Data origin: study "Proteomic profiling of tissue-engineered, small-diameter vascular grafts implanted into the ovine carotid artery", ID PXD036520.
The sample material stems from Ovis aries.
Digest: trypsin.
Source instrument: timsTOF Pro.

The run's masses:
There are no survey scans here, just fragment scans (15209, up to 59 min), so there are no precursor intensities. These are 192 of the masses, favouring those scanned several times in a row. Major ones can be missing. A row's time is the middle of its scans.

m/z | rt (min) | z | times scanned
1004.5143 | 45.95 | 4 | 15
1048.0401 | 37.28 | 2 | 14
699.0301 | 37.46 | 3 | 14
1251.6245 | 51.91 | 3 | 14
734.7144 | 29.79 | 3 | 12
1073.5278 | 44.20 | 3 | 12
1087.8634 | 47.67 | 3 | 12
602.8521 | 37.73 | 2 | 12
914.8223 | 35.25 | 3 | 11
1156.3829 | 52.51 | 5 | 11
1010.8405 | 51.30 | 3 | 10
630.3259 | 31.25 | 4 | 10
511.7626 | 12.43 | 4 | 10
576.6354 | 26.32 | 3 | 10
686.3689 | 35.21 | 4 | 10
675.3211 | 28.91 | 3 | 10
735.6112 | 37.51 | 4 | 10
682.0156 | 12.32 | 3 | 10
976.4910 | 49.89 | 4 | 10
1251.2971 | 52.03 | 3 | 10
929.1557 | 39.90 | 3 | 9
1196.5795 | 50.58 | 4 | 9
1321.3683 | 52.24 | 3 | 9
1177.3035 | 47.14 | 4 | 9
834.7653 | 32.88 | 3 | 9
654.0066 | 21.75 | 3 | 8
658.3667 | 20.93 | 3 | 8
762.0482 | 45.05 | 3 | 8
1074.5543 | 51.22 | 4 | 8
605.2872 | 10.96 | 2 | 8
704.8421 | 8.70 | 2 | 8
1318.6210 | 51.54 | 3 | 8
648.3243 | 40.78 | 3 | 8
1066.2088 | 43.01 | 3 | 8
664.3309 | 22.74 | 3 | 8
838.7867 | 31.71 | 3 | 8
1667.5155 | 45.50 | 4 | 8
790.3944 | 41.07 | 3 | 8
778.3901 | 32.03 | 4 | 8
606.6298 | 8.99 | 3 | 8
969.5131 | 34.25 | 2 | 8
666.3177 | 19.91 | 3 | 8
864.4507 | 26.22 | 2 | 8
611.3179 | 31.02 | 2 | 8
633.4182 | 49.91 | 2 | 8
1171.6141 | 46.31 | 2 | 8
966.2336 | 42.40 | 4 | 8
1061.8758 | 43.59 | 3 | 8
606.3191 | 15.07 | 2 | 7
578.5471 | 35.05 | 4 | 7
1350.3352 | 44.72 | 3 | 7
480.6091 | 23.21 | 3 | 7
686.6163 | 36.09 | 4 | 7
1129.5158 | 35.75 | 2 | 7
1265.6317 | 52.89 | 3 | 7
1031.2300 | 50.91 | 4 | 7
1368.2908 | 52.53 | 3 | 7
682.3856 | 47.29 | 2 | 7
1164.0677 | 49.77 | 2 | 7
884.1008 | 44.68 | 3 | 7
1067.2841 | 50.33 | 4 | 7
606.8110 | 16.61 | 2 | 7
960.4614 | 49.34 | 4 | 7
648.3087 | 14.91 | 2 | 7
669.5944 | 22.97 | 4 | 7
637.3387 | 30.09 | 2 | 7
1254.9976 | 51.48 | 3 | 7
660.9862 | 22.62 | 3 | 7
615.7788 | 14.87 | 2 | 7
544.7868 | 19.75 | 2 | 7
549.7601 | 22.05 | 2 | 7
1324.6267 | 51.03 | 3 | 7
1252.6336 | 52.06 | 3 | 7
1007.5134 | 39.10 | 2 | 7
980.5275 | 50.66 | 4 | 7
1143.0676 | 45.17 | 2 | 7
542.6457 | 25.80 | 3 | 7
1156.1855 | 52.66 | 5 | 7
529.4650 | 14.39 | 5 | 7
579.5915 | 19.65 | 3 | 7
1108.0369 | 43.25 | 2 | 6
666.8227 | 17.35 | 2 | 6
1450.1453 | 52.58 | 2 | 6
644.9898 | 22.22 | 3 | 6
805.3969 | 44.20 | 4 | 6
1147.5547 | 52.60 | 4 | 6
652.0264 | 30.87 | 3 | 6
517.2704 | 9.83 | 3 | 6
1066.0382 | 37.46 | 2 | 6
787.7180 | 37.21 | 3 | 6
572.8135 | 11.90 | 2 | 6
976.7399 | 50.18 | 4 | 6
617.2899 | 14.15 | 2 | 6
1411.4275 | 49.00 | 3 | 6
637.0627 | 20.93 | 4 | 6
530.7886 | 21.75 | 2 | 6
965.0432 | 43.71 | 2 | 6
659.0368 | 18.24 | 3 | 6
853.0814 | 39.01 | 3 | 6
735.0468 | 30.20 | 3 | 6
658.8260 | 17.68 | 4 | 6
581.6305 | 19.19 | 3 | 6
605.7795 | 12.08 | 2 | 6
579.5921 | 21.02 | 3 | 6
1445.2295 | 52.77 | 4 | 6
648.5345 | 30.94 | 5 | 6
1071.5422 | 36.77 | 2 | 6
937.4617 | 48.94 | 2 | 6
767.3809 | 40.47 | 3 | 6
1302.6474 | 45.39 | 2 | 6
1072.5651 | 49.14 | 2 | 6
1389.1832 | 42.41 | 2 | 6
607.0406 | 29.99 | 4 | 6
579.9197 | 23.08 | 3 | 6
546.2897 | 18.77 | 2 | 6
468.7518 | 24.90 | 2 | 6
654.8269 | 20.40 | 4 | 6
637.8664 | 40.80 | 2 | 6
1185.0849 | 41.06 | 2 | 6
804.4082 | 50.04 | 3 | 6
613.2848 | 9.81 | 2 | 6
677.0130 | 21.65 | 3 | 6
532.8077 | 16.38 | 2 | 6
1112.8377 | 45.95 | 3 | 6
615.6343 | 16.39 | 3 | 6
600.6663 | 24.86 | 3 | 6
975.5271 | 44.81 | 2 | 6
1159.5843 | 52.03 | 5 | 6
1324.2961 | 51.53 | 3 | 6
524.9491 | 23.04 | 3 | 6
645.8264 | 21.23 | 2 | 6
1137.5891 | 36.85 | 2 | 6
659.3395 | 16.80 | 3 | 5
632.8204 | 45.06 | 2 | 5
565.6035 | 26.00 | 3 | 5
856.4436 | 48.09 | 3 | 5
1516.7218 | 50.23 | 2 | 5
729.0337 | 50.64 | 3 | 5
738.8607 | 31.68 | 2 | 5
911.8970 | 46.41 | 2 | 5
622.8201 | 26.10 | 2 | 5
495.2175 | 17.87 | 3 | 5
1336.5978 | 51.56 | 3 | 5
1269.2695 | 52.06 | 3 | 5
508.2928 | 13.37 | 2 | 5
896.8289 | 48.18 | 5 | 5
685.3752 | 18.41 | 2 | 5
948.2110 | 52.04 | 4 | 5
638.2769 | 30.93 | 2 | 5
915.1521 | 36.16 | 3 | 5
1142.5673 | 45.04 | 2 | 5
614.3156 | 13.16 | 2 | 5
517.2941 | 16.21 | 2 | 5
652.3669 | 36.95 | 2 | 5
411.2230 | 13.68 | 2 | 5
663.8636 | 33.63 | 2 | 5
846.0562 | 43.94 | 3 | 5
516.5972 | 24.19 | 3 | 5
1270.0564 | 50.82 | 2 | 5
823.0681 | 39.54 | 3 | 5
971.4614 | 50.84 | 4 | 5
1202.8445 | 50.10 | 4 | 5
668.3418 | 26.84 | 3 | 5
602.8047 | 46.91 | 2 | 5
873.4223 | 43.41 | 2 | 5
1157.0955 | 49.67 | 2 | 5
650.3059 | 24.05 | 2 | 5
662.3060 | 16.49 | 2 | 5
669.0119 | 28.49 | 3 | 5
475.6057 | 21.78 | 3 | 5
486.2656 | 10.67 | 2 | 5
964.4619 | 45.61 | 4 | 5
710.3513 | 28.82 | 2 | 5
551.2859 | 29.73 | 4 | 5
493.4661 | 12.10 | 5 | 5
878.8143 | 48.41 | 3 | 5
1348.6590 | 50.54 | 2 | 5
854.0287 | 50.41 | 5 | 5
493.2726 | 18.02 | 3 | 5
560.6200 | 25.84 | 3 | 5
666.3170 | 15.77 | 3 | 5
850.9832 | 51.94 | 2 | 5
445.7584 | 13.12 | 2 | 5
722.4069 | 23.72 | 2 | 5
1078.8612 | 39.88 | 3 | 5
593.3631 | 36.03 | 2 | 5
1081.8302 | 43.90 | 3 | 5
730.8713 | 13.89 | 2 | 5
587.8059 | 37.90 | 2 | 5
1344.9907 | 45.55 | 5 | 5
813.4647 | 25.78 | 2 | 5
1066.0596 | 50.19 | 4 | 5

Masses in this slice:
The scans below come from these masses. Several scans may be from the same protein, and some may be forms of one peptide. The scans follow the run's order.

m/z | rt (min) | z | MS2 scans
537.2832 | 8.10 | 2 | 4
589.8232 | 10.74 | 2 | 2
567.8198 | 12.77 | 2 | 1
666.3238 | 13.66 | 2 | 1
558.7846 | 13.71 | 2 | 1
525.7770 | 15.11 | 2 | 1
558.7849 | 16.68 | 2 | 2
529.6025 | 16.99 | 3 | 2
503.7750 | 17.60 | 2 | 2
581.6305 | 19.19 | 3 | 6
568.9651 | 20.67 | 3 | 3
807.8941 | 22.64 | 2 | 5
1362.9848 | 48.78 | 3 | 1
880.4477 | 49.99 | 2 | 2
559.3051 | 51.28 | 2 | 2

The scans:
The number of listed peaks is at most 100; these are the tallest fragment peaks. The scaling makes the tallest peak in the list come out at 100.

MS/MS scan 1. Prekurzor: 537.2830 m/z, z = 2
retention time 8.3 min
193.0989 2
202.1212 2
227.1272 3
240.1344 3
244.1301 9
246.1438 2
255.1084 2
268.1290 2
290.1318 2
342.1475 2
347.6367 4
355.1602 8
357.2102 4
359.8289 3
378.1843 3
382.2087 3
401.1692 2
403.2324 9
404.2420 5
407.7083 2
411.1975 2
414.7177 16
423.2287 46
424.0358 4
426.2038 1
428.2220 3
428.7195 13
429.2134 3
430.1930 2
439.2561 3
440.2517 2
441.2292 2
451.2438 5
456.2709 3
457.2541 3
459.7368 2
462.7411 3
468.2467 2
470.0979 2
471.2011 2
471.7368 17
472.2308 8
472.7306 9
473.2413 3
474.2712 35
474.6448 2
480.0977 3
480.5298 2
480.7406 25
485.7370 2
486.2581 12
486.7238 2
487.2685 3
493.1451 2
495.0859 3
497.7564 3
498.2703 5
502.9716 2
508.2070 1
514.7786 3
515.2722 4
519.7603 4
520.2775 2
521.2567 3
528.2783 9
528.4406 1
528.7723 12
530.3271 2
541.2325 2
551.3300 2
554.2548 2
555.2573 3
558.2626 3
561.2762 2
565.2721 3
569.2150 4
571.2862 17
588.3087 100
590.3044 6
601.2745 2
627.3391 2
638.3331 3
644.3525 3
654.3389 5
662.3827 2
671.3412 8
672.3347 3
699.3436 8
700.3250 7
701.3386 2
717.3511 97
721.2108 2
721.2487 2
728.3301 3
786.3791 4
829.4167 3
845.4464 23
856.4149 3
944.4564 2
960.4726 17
Top hit: LDKENALDR, low, 50% / LDKENAIDR, low, 50%
Interpreted peaks, taking the likeliest candidate:
ion	m/z
DK internal	244.1301
b3	357.2102
y3	403.2324
y7-NH3++	414.7177
y7++	423.2287
b8-H2O++	441.2292
b4-H2O	468.2467
y8-H2O++	471.7368
y8-NH3++	472.2308
y8-NH3++ iso1	472.7306
y4	474.2712
y8++	480.7406
b4	486.2581
precursor-H2O++	528.2783
precursor-NH3++	528.7723
y5-NH3	571.2862
y5	588.3087
b6	671.3412
y6-H2O	699.3436
y6-NH3	700.3250
y6	717.3511
y7	845.4464
y8	960.4726

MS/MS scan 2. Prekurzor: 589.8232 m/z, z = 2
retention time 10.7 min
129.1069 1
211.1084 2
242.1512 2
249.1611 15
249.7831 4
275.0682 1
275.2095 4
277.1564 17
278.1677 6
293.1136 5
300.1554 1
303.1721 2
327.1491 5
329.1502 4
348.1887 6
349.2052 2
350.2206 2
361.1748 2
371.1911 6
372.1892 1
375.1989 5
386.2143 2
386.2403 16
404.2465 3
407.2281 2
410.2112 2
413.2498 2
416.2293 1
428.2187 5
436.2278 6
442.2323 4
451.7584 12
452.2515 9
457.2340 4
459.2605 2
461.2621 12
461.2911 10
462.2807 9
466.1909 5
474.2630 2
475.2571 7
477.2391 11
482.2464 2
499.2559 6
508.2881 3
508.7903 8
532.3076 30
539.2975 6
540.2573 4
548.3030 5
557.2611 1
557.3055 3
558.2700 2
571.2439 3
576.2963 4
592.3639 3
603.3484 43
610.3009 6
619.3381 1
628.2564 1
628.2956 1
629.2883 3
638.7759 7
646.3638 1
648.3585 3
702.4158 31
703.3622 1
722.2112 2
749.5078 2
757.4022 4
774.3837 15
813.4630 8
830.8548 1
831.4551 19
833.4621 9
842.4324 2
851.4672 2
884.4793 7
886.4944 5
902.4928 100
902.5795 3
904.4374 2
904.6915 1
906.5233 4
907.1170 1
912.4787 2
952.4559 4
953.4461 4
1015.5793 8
Top hit: YLAEVAAGEKK, high, 99%
Interpreted peaks:
ion	m/z
VAA internal	242.1512
a2	249.1611
y2	275.2095
b2	277.1564
AEV internal	300.1554
b3	348.1887
AEVA internal	371.1911
y3-H2O	386.2403
y3	404.2465
y8-H2O++	407.2281
y8++	416.2293
y9++	451.7584
b4	477.2391
y10++	508.2881
y5	532.3076
a5	548.3030
b5	576.2963
y6	603.3484
y7	702.4158
b8-H2O	757.4022
y8	831.4551
y9-H2O	884.4793
y9	902.4928
b9	904.4374
y10	1015.5793

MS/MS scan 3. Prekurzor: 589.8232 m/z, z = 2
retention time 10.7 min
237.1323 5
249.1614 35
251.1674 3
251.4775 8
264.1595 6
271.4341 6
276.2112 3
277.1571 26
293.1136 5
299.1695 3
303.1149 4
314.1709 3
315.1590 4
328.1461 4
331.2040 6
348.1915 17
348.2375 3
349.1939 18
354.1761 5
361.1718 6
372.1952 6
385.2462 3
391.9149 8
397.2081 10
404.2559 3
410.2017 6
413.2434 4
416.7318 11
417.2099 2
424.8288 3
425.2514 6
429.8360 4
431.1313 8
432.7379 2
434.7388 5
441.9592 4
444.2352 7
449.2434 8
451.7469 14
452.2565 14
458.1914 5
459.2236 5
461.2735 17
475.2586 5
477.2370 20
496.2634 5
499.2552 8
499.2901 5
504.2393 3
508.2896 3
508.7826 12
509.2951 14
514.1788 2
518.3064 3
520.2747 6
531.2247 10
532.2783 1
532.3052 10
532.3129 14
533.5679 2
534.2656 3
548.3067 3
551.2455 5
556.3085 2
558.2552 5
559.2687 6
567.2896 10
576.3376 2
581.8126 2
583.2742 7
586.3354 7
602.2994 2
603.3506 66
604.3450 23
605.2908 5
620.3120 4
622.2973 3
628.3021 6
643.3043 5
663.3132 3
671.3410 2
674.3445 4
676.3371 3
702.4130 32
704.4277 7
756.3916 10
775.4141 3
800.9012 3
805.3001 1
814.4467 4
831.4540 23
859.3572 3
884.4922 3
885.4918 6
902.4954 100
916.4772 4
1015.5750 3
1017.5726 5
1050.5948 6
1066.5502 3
The same precursor as scan 2 and at about the same time. The peaks in common include scan 2's y5, y6, y7, y8, y9, y9++, y10 and y10++.
Top hit: YLAEVAAGEKK, high, 99%
Interpreted peaks:
ion	m/z
a2	249.1614
b2	277.1571
VAAG internal	299.1695
LAE internal	314.1709
b3	348.1915
y3	404.2559
y9++	451.7469
b4-H2O	459.2236
y4	461.2735
b4	477.2370
y10-H2O++	499.2901
y10++	508.2896
y5	532.3052
y6	603.3506
y7	702.4130
y8-NH3	814.4467
y8	831.4540
y9-H2O	884.4922
y9	902.4954
y10	1015.5750

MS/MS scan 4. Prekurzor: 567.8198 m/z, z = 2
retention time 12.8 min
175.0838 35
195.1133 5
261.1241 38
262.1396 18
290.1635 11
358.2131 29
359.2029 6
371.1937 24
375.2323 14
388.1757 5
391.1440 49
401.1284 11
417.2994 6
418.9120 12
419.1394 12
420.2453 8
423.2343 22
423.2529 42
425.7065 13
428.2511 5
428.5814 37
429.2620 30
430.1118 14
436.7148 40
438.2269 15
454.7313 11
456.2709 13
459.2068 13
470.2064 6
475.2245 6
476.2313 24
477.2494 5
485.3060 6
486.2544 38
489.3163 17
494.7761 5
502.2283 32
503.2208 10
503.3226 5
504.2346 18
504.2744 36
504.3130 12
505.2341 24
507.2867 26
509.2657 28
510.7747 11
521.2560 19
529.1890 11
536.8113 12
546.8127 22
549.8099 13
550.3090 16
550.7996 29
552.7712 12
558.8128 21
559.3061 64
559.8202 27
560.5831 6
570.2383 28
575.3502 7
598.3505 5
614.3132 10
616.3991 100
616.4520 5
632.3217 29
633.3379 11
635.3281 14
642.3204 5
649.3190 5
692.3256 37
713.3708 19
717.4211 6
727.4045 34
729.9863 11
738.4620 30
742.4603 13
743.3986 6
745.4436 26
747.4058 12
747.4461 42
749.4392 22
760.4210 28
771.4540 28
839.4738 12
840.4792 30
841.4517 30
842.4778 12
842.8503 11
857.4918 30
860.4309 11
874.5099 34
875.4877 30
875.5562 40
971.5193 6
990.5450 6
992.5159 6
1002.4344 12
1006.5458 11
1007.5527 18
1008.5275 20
Top hit: KMQMLKLDK, high, 99%
Interpreted peaks:
ion	m/z
y2	262.1396
MQM internal	391.1440
b7-H2O++	428.2511
y4-H2O	485.3060
b8-NH3++	486.2544
b8++	494.7761
y4	503.3226
MQML internal	504.2346
precursor-H2O++	558.8128
precursor-NH3++	559.3061
b5-H2O	614.3132
y5	616.3991
b5	632.3217
b6-NH3	743.3986
y6	747.4461
b6	760.4210
y7-H2O	857.4918
y7	875.4877
b8-NH3	971.5193
y8	1006.5458

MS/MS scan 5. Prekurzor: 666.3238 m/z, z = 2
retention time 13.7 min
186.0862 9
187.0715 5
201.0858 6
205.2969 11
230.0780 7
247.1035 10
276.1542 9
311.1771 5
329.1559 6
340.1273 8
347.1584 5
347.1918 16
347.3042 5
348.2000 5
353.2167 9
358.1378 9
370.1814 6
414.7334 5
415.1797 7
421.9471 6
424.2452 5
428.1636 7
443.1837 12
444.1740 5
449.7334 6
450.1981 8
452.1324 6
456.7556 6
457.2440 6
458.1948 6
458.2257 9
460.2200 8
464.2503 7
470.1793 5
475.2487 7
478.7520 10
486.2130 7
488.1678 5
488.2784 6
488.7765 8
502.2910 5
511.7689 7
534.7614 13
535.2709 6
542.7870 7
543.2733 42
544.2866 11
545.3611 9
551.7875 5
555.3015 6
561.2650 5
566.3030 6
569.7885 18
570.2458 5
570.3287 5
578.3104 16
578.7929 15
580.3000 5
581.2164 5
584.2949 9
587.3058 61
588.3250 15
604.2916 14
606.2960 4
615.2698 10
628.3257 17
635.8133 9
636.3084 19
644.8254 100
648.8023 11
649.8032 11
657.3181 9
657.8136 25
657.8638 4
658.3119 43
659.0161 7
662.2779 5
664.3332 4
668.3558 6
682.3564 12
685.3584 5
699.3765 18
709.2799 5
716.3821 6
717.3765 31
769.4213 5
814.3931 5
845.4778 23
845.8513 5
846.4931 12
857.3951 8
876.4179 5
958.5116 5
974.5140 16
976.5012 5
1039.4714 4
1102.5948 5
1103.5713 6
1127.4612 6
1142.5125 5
Top hit: (carb)-DAQEKLEQAEK, medium, 80%
Interpreted peaks:
ion	m/z
b2	230.0780
y2	276.1542
b3-H2O	340.1273
y3	347.1918
b3	358.1378
y7-NH3++	414.7334
y4-H2O	457.2440
y4-NH3	458.2257
y4	475.2487
y8-H2O++	478.7520
y9-H2O++	542.7870
y9-NH3++	543.2733
y9++	551.7875
y10-H2O++	578.3104
y10-NH3++	578.7929
y10++	587.3058
y5	604.2916
b5	615.2698
precursor-H2O++	657.3181
precursor-NH3++	657.8136
y6-H2O	699.3765
y6	717.3765
y7	845.4778
b7	857.3951
y8	974.5140
b9-NH3	1039.4714

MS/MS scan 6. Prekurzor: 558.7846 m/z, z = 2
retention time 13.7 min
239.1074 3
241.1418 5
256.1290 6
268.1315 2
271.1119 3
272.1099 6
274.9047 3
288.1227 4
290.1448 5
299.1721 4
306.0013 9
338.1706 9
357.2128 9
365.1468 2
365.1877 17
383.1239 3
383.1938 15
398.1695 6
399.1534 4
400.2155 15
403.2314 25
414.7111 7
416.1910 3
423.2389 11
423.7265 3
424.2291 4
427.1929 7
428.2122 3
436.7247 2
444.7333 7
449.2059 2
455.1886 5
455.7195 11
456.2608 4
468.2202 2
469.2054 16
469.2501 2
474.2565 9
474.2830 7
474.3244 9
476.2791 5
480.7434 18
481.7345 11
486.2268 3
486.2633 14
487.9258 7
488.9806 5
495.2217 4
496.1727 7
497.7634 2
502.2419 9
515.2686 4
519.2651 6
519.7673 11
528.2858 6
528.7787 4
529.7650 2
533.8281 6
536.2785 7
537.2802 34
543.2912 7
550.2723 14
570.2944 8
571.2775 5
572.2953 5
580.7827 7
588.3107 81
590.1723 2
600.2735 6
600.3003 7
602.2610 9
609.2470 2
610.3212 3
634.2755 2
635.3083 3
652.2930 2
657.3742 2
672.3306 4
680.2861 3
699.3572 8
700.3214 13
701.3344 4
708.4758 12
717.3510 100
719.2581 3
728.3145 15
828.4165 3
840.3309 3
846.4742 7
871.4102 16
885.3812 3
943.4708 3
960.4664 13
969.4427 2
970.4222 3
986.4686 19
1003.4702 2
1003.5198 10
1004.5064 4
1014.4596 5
Top hit: LDK(carb)ENALDR, very low, 30% / LDK(carb)ENAIDR, very low, 30% / (carb)-LDKENALDR, very low, 25%
Interpreted peaks, taking the likeliest candidate:
ion	m/z
b4-H2O++	256.1290
y2	290.1448
NAL internal	299.1721
b3-NH3	383.1938
b3	400.2155
y3	403.2314
ENAL internal	428.2122
y7++	444.7333
y4-H2O	456.2608
K(carb)ENA internal	486.2268
y8++	502.2419
precursor-NH3++	550.2723
y5-H2O	570.2944
y5-NH3	571.2775
y5	588.3107
y6-NH3	700.3214
y6	717.3510
y7-NH3	871.4102
y8-NH3	986.4686
y8	1003.4702

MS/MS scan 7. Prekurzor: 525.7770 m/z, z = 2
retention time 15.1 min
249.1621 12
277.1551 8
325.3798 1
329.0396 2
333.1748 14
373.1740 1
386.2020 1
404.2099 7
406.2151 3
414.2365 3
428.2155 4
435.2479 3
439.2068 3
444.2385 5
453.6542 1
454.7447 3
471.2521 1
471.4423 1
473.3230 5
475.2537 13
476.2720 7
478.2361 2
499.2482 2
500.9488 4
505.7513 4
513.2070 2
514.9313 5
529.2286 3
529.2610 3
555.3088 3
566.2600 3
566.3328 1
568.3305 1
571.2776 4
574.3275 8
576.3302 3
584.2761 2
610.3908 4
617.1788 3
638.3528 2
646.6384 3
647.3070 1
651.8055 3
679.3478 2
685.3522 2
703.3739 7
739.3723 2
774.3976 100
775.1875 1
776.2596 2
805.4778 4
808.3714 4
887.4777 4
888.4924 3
Compared with scan 2, the neutral mass is about 128.09 Da lighter. Shared peaks include that scan's b2. Moved by the same mass: that scan's y5 to 404.2099 (y4 here), y6 to 475.2537 (y5 here), y7 to 574.3275 (y6 here), y8 to 703.3739 (y7 here), y9 to 774.3976 (y8 here).
Top hit: YLAEVAAGEK, high, 99%
Interpreted peaks:
ion	m/z
a2	249.1621
b2	277.1551
y3	333.1748
y4-H2O	386.2020
y4	404.2099
y9-H2O++	435.2479
y9++	444.2385
y5	475.2537
y6	574.3275
y7-H2O	685.3522
y7	703.3739
y8	774.3976
y9	887.4777

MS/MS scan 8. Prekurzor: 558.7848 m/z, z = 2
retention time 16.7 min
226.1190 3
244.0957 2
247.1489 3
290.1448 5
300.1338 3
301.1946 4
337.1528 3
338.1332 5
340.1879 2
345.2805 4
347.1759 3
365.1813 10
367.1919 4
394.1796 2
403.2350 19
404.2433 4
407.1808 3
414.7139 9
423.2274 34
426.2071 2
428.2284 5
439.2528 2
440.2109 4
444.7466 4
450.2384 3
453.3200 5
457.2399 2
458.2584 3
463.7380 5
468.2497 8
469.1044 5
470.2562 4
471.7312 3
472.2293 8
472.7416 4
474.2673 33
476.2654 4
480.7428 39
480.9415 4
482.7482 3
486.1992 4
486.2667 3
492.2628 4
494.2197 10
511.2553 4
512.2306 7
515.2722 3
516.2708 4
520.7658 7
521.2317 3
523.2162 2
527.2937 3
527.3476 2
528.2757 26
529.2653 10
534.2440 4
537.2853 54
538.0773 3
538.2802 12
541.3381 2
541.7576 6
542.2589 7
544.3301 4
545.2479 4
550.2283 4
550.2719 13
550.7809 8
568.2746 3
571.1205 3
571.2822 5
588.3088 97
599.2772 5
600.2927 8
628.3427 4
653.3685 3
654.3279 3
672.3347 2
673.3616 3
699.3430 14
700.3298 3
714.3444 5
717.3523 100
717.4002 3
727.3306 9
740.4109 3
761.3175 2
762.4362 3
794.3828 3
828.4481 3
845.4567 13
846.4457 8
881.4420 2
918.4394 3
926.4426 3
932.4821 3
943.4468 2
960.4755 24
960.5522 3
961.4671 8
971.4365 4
Top hit: (carb)-LDKENALDR, low, 45% / (carb)-LDKENAIDR, low, 45%
Interpreted peaks, taking the likeliest candidate:
ion	m/z
y2	290.1448
y3	403.2350
y7-NH3++	414.7139
y7++	423.2274
y4-NH3	457.2399
b8++	471.7312
y8-NH3++	472.2293
y4	474.2673
y8++	480.7428
b4-H2O	511.2553
b4-NH3	512.2306
b4	529.2653
precursor-NH3++	550.2719
y5-NH3	571.2822
y5	588.3088
y6-H2O	699.3430
y6-NH3	700.3298
b6	714.3444
y6	717.3523
y7	845.4567
y8-NH3	943.4468
y8	960.4755

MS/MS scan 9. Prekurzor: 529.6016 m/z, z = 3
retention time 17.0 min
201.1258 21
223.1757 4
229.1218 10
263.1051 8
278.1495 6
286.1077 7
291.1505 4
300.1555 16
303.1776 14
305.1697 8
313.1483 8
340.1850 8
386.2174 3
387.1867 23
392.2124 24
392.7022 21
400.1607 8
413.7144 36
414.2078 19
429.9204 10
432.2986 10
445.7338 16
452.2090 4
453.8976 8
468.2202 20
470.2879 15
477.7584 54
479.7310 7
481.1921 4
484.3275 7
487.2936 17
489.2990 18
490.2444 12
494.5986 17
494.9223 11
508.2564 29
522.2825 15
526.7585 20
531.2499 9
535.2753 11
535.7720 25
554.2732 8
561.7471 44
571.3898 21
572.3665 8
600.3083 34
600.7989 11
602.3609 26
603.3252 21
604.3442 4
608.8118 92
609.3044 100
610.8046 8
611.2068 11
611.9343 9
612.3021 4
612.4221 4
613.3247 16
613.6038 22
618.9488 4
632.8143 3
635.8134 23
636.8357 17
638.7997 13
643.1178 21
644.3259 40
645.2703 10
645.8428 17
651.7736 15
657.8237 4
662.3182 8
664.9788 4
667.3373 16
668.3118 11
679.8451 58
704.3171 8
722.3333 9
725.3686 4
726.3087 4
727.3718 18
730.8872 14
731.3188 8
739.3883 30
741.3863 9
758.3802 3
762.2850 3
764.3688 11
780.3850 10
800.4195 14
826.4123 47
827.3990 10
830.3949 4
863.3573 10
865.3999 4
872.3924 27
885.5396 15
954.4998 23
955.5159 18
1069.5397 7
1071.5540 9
Top hit: DLAAFDKSHDQAIR, high, 99%
Interpreted peaks:
ion	m/z
a2	201.1258
b2	229.1218
b3	300.1555
y7++	413.7144
DKSH internal	468.2202
y8++	477.7584
y4	487.2936
y9-NH3++	526.7585
y9++	535.2753
y10++	608.8118
y11-NH3++	635.8134
y11++	644.3259
y12++	679.8451
y13-H2O++	727.3718
y6	739.3883
y7	826.4123
b8-H2O	830.3949
y8	954.4998
y9	1069.5397

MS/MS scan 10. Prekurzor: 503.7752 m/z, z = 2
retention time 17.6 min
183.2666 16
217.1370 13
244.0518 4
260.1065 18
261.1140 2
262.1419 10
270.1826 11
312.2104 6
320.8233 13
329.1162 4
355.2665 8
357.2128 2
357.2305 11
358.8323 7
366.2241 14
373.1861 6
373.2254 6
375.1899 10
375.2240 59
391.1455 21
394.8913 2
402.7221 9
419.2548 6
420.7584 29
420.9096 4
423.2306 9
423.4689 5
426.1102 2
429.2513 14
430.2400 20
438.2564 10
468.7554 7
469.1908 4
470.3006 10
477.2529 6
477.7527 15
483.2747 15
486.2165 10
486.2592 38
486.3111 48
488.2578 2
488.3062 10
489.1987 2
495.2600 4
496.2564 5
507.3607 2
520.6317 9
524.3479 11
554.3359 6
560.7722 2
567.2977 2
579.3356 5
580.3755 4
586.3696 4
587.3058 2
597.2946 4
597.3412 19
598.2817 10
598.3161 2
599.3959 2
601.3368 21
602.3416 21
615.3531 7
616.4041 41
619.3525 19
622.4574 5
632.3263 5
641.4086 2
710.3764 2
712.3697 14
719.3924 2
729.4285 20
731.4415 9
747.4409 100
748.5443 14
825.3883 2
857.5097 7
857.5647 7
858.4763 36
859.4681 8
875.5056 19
Compared with scan 4, the neutral mass is about 128.09 Da lighter. Recurring here: that scan's y2, y5, y6 and y7. Moved by the same mass: scan 4's b6 to 632.3263 (b5 here), y4 to 375.2240 (y3 here).
Top hit: MQMLKLDK, high, 98%
Interpreted peaks:
ion	m/z
b2	260.1065
y2	262.1419
y3-H2O	357.2128
MLK internal	373.2254
y3	375.2240
b3	391.1455
y7-H2O++	429.2513
y7++	438.2564
LKLD internal	470.3006
b4-H2O	486.2165
MLKL internal	486.3111
precursor-NH3++	495.2600
y5	616.4041
b5	632.3263
y6-H2O	729.4285
y6	747.4409
y7-NH3	858.4763
y7	875.5056

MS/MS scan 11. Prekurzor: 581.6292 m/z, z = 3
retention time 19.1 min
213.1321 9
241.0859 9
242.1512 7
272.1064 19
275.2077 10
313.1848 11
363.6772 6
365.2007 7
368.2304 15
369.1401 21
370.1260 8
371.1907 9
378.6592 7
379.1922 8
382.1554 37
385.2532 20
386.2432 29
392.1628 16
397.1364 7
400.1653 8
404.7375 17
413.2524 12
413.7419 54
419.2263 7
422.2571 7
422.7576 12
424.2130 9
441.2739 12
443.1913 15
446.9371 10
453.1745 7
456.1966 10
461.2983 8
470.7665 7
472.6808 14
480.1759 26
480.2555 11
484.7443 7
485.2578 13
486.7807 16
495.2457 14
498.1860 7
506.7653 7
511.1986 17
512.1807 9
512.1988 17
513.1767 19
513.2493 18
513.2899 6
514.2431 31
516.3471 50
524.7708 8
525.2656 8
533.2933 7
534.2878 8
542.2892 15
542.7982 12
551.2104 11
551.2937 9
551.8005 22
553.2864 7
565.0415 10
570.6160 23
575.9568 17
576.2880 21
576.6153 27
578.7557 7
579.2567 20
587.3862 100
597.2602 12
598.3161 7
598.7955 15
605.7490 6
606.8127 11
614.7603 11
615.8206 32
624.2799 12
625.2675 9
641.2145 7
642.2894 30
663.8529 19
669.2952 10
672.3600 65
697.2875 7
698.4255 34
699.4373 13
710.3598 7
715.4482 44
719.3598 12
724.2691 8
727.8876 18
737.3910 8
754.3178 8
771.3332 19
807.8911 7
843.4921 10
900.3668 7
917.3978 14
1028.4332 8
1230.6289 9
Top hit: C(pyrocam)KQLEEEQQALQKK, medium, 75%
Interpreted peaks:
ion	m/z
QL internal	242.1512
b2	272.1064
y2	275.2077
QAL internal	313.1848
QLE internal	371.1907
b3-H2O	382.1554
y3-H2O	385.2532
y3-NH3	386.2432
b3	400.1653
y7-NH3++	413.7419
y7++	422.2571
y8++	486.7807
b4-H2O	495.2457
b4	513.2493
y4	516.3471
y9-H2O++	542.2892
y9++	551.2937
precursor-NH3+++	575.9568
precursor-NH3+++ iso1	576.2880
b9++	578.7557
y5	587.3862
b10-NH3++	605.7490
y10-H2O++	606.8127
y10++	615.8206
b5-H2O	624.2799
b5-NH3	625.2675
b5	642.2894
y11-NH3++	663.8529
y11++	672.3600
y6-NH3	698.4255
y6	715.4482
y12-NH3++	727.8876
b6-NH3	754.3178
b6	771.3332
y7	843.4921
b7	900.3668
b8	1028.4332
y10	1230.6289

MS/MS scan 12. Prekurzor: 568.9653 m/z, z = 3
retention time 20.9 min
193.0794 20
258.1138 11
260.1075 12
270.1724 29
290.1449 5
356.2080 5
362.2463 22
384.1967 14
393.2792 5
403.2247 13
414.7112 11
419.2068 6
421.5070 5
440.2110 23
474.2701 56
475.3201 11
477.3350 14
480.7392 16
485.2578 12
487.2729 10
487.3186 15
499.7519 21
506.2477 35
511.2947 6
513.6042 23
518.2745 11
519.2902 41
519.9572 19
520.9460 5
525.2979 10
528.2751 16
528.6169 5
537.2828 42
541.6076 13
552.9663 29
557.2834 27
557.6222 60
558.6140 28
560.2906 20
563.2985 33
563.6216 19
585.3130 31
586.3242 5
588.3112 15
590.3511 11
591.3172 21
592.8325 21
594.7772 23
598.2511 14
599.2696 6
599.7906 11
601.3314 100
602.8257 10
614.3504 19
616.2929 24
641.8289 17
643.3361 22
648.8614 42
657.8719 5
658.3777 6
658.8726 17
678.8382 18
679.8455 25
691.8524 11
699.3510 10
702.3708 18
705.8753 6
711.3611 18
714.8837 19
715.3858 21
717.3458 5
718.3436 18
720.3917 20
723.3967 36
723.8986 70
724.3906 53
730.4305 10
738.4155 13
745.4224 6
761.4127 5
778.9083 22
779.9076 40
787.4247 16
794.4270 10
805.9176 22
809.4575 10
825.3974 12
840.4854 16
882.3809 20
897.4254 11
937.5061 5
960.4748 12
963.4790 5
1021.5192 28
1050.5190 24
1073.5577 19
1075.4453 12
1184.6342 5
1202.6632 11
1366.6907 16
Top hit: MQMLKLDKENALDR, low, 50% / MQMLKLDKENAIDR, low, 50%
Interpreted peaks, taking the likeliest candidate:
ion	m/z
b2	260.1075
y2	290.1449
y3	403.2247
y7-NH3++	414.7112
y4	474.2701
y8++	480.7392
y9-H2O++	528.2751
y9++	537.2828
precursor-NH3+++	563.2985
y5	588.3112
y10++	601.3314
y11-H2O++	648.8614
y11++	657.8719
y11++ iso1	658.3777
y6-H2O	699.3510
y12-NH3++	714.8837
y12-NH3++ iso1	715.3858
y6	717.3458
y12++	723.3967
b6	745.4224
y13-NH3++	778.9083
y13++	787.4247
y8	960.4748
y9	1073.5577
y10-NH3	1184.6342

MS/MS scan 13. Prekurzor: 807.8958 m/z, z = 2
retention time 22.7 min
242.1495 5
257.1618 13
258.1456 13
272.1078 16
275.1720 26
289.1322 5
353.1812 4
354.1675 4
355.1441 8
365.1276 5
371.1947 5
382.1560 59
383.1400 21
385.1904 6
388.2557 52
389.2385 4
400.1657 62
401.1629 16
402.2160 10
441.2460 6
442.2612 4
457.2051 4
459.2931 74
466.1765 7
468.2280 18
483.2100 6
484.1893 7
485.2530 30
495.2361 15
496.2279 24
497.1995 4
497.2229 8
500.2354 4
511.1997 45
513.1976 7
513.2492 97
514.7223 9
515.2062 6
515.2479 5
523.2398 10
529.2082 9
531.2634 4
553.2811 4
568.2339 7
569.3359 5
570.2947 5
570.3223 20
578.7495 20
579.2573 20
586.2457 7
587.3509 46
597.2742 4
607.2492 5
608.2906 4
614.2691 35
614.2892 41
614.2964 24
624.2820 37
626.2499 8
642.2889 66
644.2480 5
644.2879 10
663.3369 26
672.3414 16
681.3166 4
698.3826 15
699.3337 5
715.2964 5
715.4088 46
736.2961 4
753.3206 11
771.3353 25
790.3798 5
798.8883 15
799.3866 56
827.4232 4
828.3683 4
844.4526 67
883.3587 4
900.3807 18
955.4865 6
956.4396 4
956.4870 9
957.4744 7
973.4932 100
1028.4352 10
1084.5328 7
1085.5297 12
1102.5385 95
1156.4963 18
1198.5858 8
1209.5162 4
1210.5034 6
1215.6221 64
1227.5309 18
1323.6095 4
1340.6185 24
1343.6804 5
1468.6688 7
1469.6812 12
Top hit: C(pyrocam)KQLEEEQQALQK, medium, 75%
Interpreted peaks:
ion	m/z
QL internal	242.1495
y2-H2O	257.1618
y2-NH3	258.1456
b2	272.1078
y2	275.1720
QLE-H2O internal	353.1812
QLE internal	371.1947
b3-H2O	382.1560
b3-NH3	383.1400
y3	388.2557
b3	400.1657
QQAL internal	441.2460
y4-NH3	442.2612
EQQA internal	457.2051
y4	459.2931
a4	485.2530
b4-H2O	495.2361
b4-NH3	496.2279
QLEE internal	500.2354
b4	513.2492
b8++	514.7223
EEQQ internal	515.2062
y5-NH3	570.3223
b9++	578.7495
y5	587.3509
b10++	614.2691
a5	614.2964
b5-H2O	624.2820
b5	642.2889
y11-H2O++	663.3369
y11++	672.3414
y6-NH3	698.3826
y6	715.4088
b6-H2O	753.3206
b6	771.3353
precursor-H2O++	798.8883
precursor-NH3++	799.3866
y7-NH3	827.4232
y7	844.4526
b7-NH3	883.3587
b7	900.3807
y8-H2O	955.4865
y8	973.4932
b8	1028.4352
y9-H2O	1084.5328
y9	1102.5385
b9	1156.4963
y10-NH3	1198.5858
b10-H2O	1209.5162
b10-NH3	1210.5034
y10	1215.6221
b10	1227.5309
b11	1340.6185
y11	1343.6804
b12	1468.6688
b12 iso1	1469.6812

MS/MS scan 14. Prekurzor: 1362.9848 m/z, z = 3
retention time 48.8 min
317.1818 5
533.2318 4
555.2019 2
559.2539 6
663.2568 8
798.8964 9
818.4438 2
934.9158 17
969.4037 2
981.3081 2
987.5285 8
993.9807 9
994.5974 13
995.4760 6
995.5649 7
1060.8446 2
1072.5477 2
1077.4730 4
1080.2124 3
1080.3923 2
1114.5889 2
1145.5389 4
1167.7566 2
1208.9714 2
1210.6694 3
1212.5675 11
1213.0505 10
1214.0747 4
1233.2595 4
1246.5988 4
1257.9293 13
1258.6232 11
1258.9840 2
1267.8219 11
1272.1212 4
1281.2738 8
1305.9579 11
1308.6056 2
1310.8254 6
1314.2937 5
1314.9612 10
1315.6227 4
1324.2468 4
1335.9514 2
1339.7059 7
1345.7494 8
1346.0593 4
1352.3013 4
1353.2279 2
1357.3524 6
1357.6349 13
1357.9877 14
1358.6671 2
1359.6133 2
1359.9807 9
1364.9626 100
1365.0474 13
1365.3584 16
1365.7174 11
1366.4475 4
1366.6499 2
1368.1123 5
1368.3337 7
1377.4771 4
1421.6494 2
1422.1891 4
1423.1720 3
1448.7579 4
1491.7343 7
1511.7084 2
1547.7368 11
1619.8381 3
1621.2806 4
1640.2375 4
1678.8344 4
Top hit: ADEAFEALRIEPFSSPPELPDVMKPQDSGSSANEQAVQ, low, 60%
Interpreted peaks:
ion	m/z
y3	317.1818
b6	663.2568
b18++	993.9807
y11	1077.4730
y23++	1212.5675
y27++	1421.6494
b30++	1621.2806

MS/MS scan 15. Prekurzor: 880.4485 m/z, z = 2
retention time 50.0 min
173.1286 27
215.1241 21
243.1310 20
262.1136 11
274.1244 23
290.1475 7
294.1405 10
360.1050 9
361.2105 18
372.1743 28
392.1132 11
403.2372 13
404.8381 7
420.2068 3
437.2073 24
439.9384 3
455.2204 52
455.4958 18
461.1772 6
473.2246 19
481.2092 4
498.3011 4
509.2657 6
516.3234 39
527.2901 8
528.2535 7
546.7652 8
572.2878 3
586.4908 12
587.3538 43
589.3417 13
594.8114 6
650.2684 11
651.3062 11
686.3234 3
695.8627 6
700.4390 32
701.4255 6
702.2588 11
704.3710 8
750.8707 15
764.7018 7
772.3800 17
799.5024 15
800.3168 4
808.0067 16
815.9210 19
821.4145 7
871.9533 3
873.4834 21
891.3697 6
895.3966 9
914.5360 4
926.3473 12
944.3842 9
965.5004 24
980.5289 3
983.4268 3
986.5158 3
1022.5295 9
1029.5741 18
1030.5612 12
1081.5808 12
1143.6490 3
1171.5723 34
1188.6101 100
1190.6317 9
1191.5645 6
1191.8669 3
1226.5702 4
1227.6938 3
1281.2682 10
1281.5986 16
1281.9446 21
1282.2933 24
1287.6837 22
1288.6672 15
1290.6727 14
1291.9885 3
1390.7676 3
Top hit: ELETVC(cam)NDVLALLDR, high, 99%
Interpreted peaks:
ion	m/z
b2	243.1310
y2	290.1475
b3	372.1743
y3	403.2372
b4-H2O	455.2204
b4	473.2246
y4-H2O	498.3011
y4	516.3234
b5	572.2878
y5	587.3538
y10++	594.8114
y6	700.4390
y13-NH3++	750.8707
y7	799.5024
y14++	815.9210
precursor-NH3++	871.9533
y8	914.5360
b8-NH3	944.3842
y10-NH3	1171.5723
y10	1188.6101
b11-H2O	1226.5702
y11	1287.6837

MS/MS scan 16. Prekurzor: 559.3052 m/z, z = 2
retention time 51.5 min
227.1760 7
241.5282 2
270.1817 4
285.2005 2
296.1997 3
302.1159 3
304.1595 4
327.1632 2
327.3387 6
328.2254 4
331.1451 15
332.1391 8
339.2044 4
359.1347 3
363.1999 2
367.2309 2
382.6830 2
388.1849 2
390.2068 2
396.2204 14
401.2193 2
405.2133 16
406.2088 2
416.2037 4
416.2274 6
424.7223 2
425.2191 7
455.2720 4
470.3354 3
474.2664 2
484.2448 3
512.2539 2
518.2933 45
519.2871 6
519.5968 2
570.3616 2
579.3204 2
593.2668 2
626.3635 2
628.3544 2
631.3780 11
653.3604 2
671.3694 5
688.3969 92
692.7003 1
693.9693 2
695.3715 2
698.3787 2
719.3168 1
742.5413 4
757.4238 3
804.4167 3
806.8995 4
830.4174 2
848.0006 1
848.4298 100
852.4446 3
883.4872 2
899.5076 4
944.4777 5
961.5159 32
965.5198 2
Top hit: RLAERSTER, very low, 30%
Interpreted peaks:
ion	m/z
y2	304.1595
y3-NH3	388.1849
y3	405.2133
y7-NH3++	416.2037
y7++	424.7223
b5	626.3635
y7-H2O	830.4174
y7	848.4298
y8-NH3	944.4777
y8	961.5159

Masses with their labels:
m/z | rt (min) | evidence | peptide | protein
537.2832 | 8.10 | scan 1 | LDKENALDR (I or L uncertain) | Tropomyosin alpha-4 chain (A0A6P3E0T4)
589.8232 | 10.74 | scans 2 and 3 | YLAEVAAGEKK | YWHAH
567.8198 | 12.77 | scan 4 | KMQMLKLDK | Tropomyosin alpha-4 chain (A0A6P3E0T4)
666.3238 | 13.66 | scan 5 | (carb)-DAQEKLEQAEK (uncertain) | Tropomyosin alpha-4 chain (A0A6P3E0T4), if the peptide is right
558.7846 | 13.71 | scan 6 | LDK(carb)ENALDR (site uncertain) | Tropomyosin alpha-4 chain (A0A6P3E0T4)
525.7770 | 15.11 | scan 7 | YLAEVAAGEK | YWHAH
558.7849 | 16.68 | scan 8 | (carb)-LDKENALDR (I or L uncertain) | Tropomyosin alpha-4 chain (A0A6P3E0T4)
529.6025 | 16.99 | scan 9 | DLAAFDKSHDQAIR | LTA4H
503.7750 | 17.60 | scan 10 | MQMLKLDK | Tropomyosin alpha-4 chain (A0A6P3E0T4)
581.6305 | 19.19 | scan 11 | C(pyrocam)KQLEEEQQALQKK (uncertain) | Tropomyosin alpha-4 chain (A0A6P3E0T4), if the peptide is right
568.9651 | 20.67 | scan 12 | MQMLKLDKENALDR (I or L uncertain) | Tropomyosin alpha-4 chain (A0A6P3E0T4)
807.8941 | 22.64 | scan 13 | C(pyrocam)KQLEEEQQALQK (uncertain) | Tropomyosin alpha-4 chain (A0A6P3E0T4), if the peptide is right
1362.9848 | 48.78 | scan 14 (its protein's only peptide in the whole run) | ADEAFEALRIEPFSSPPELPDVMKPQDSGSSANEQAVQ (uncertain) | ELOB, if the peptide is right (rests on one peptide)
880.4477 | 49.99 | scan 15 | ELETVC(cam)NDVLALLDR | YWHAH
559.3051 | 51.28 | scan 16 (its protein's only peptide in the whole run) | RLAERSTER (only a guess) | TTC24, if the peptide is right (rests on one peptide)

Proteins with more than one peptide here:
- Scans 1, 4, 6, 8, 10 and 12: 4 peptides of Tropomyosin alpha-4 chain (JEQ12_009056, A0A6P3E0T4). These scans cover residues 7-21 of its 284 residues. Scans 5, 11 and 13 may belong here too.
- Scans 2, 3, 7 and 15: 3 peptides of Tyrosine 3-monooxygenase/tryptophan 5-monooxygenase activation protein eta (YWHAH, A0AC11CMZ3). These scans cover residues 92-106 and 133-143 of its 246 residues.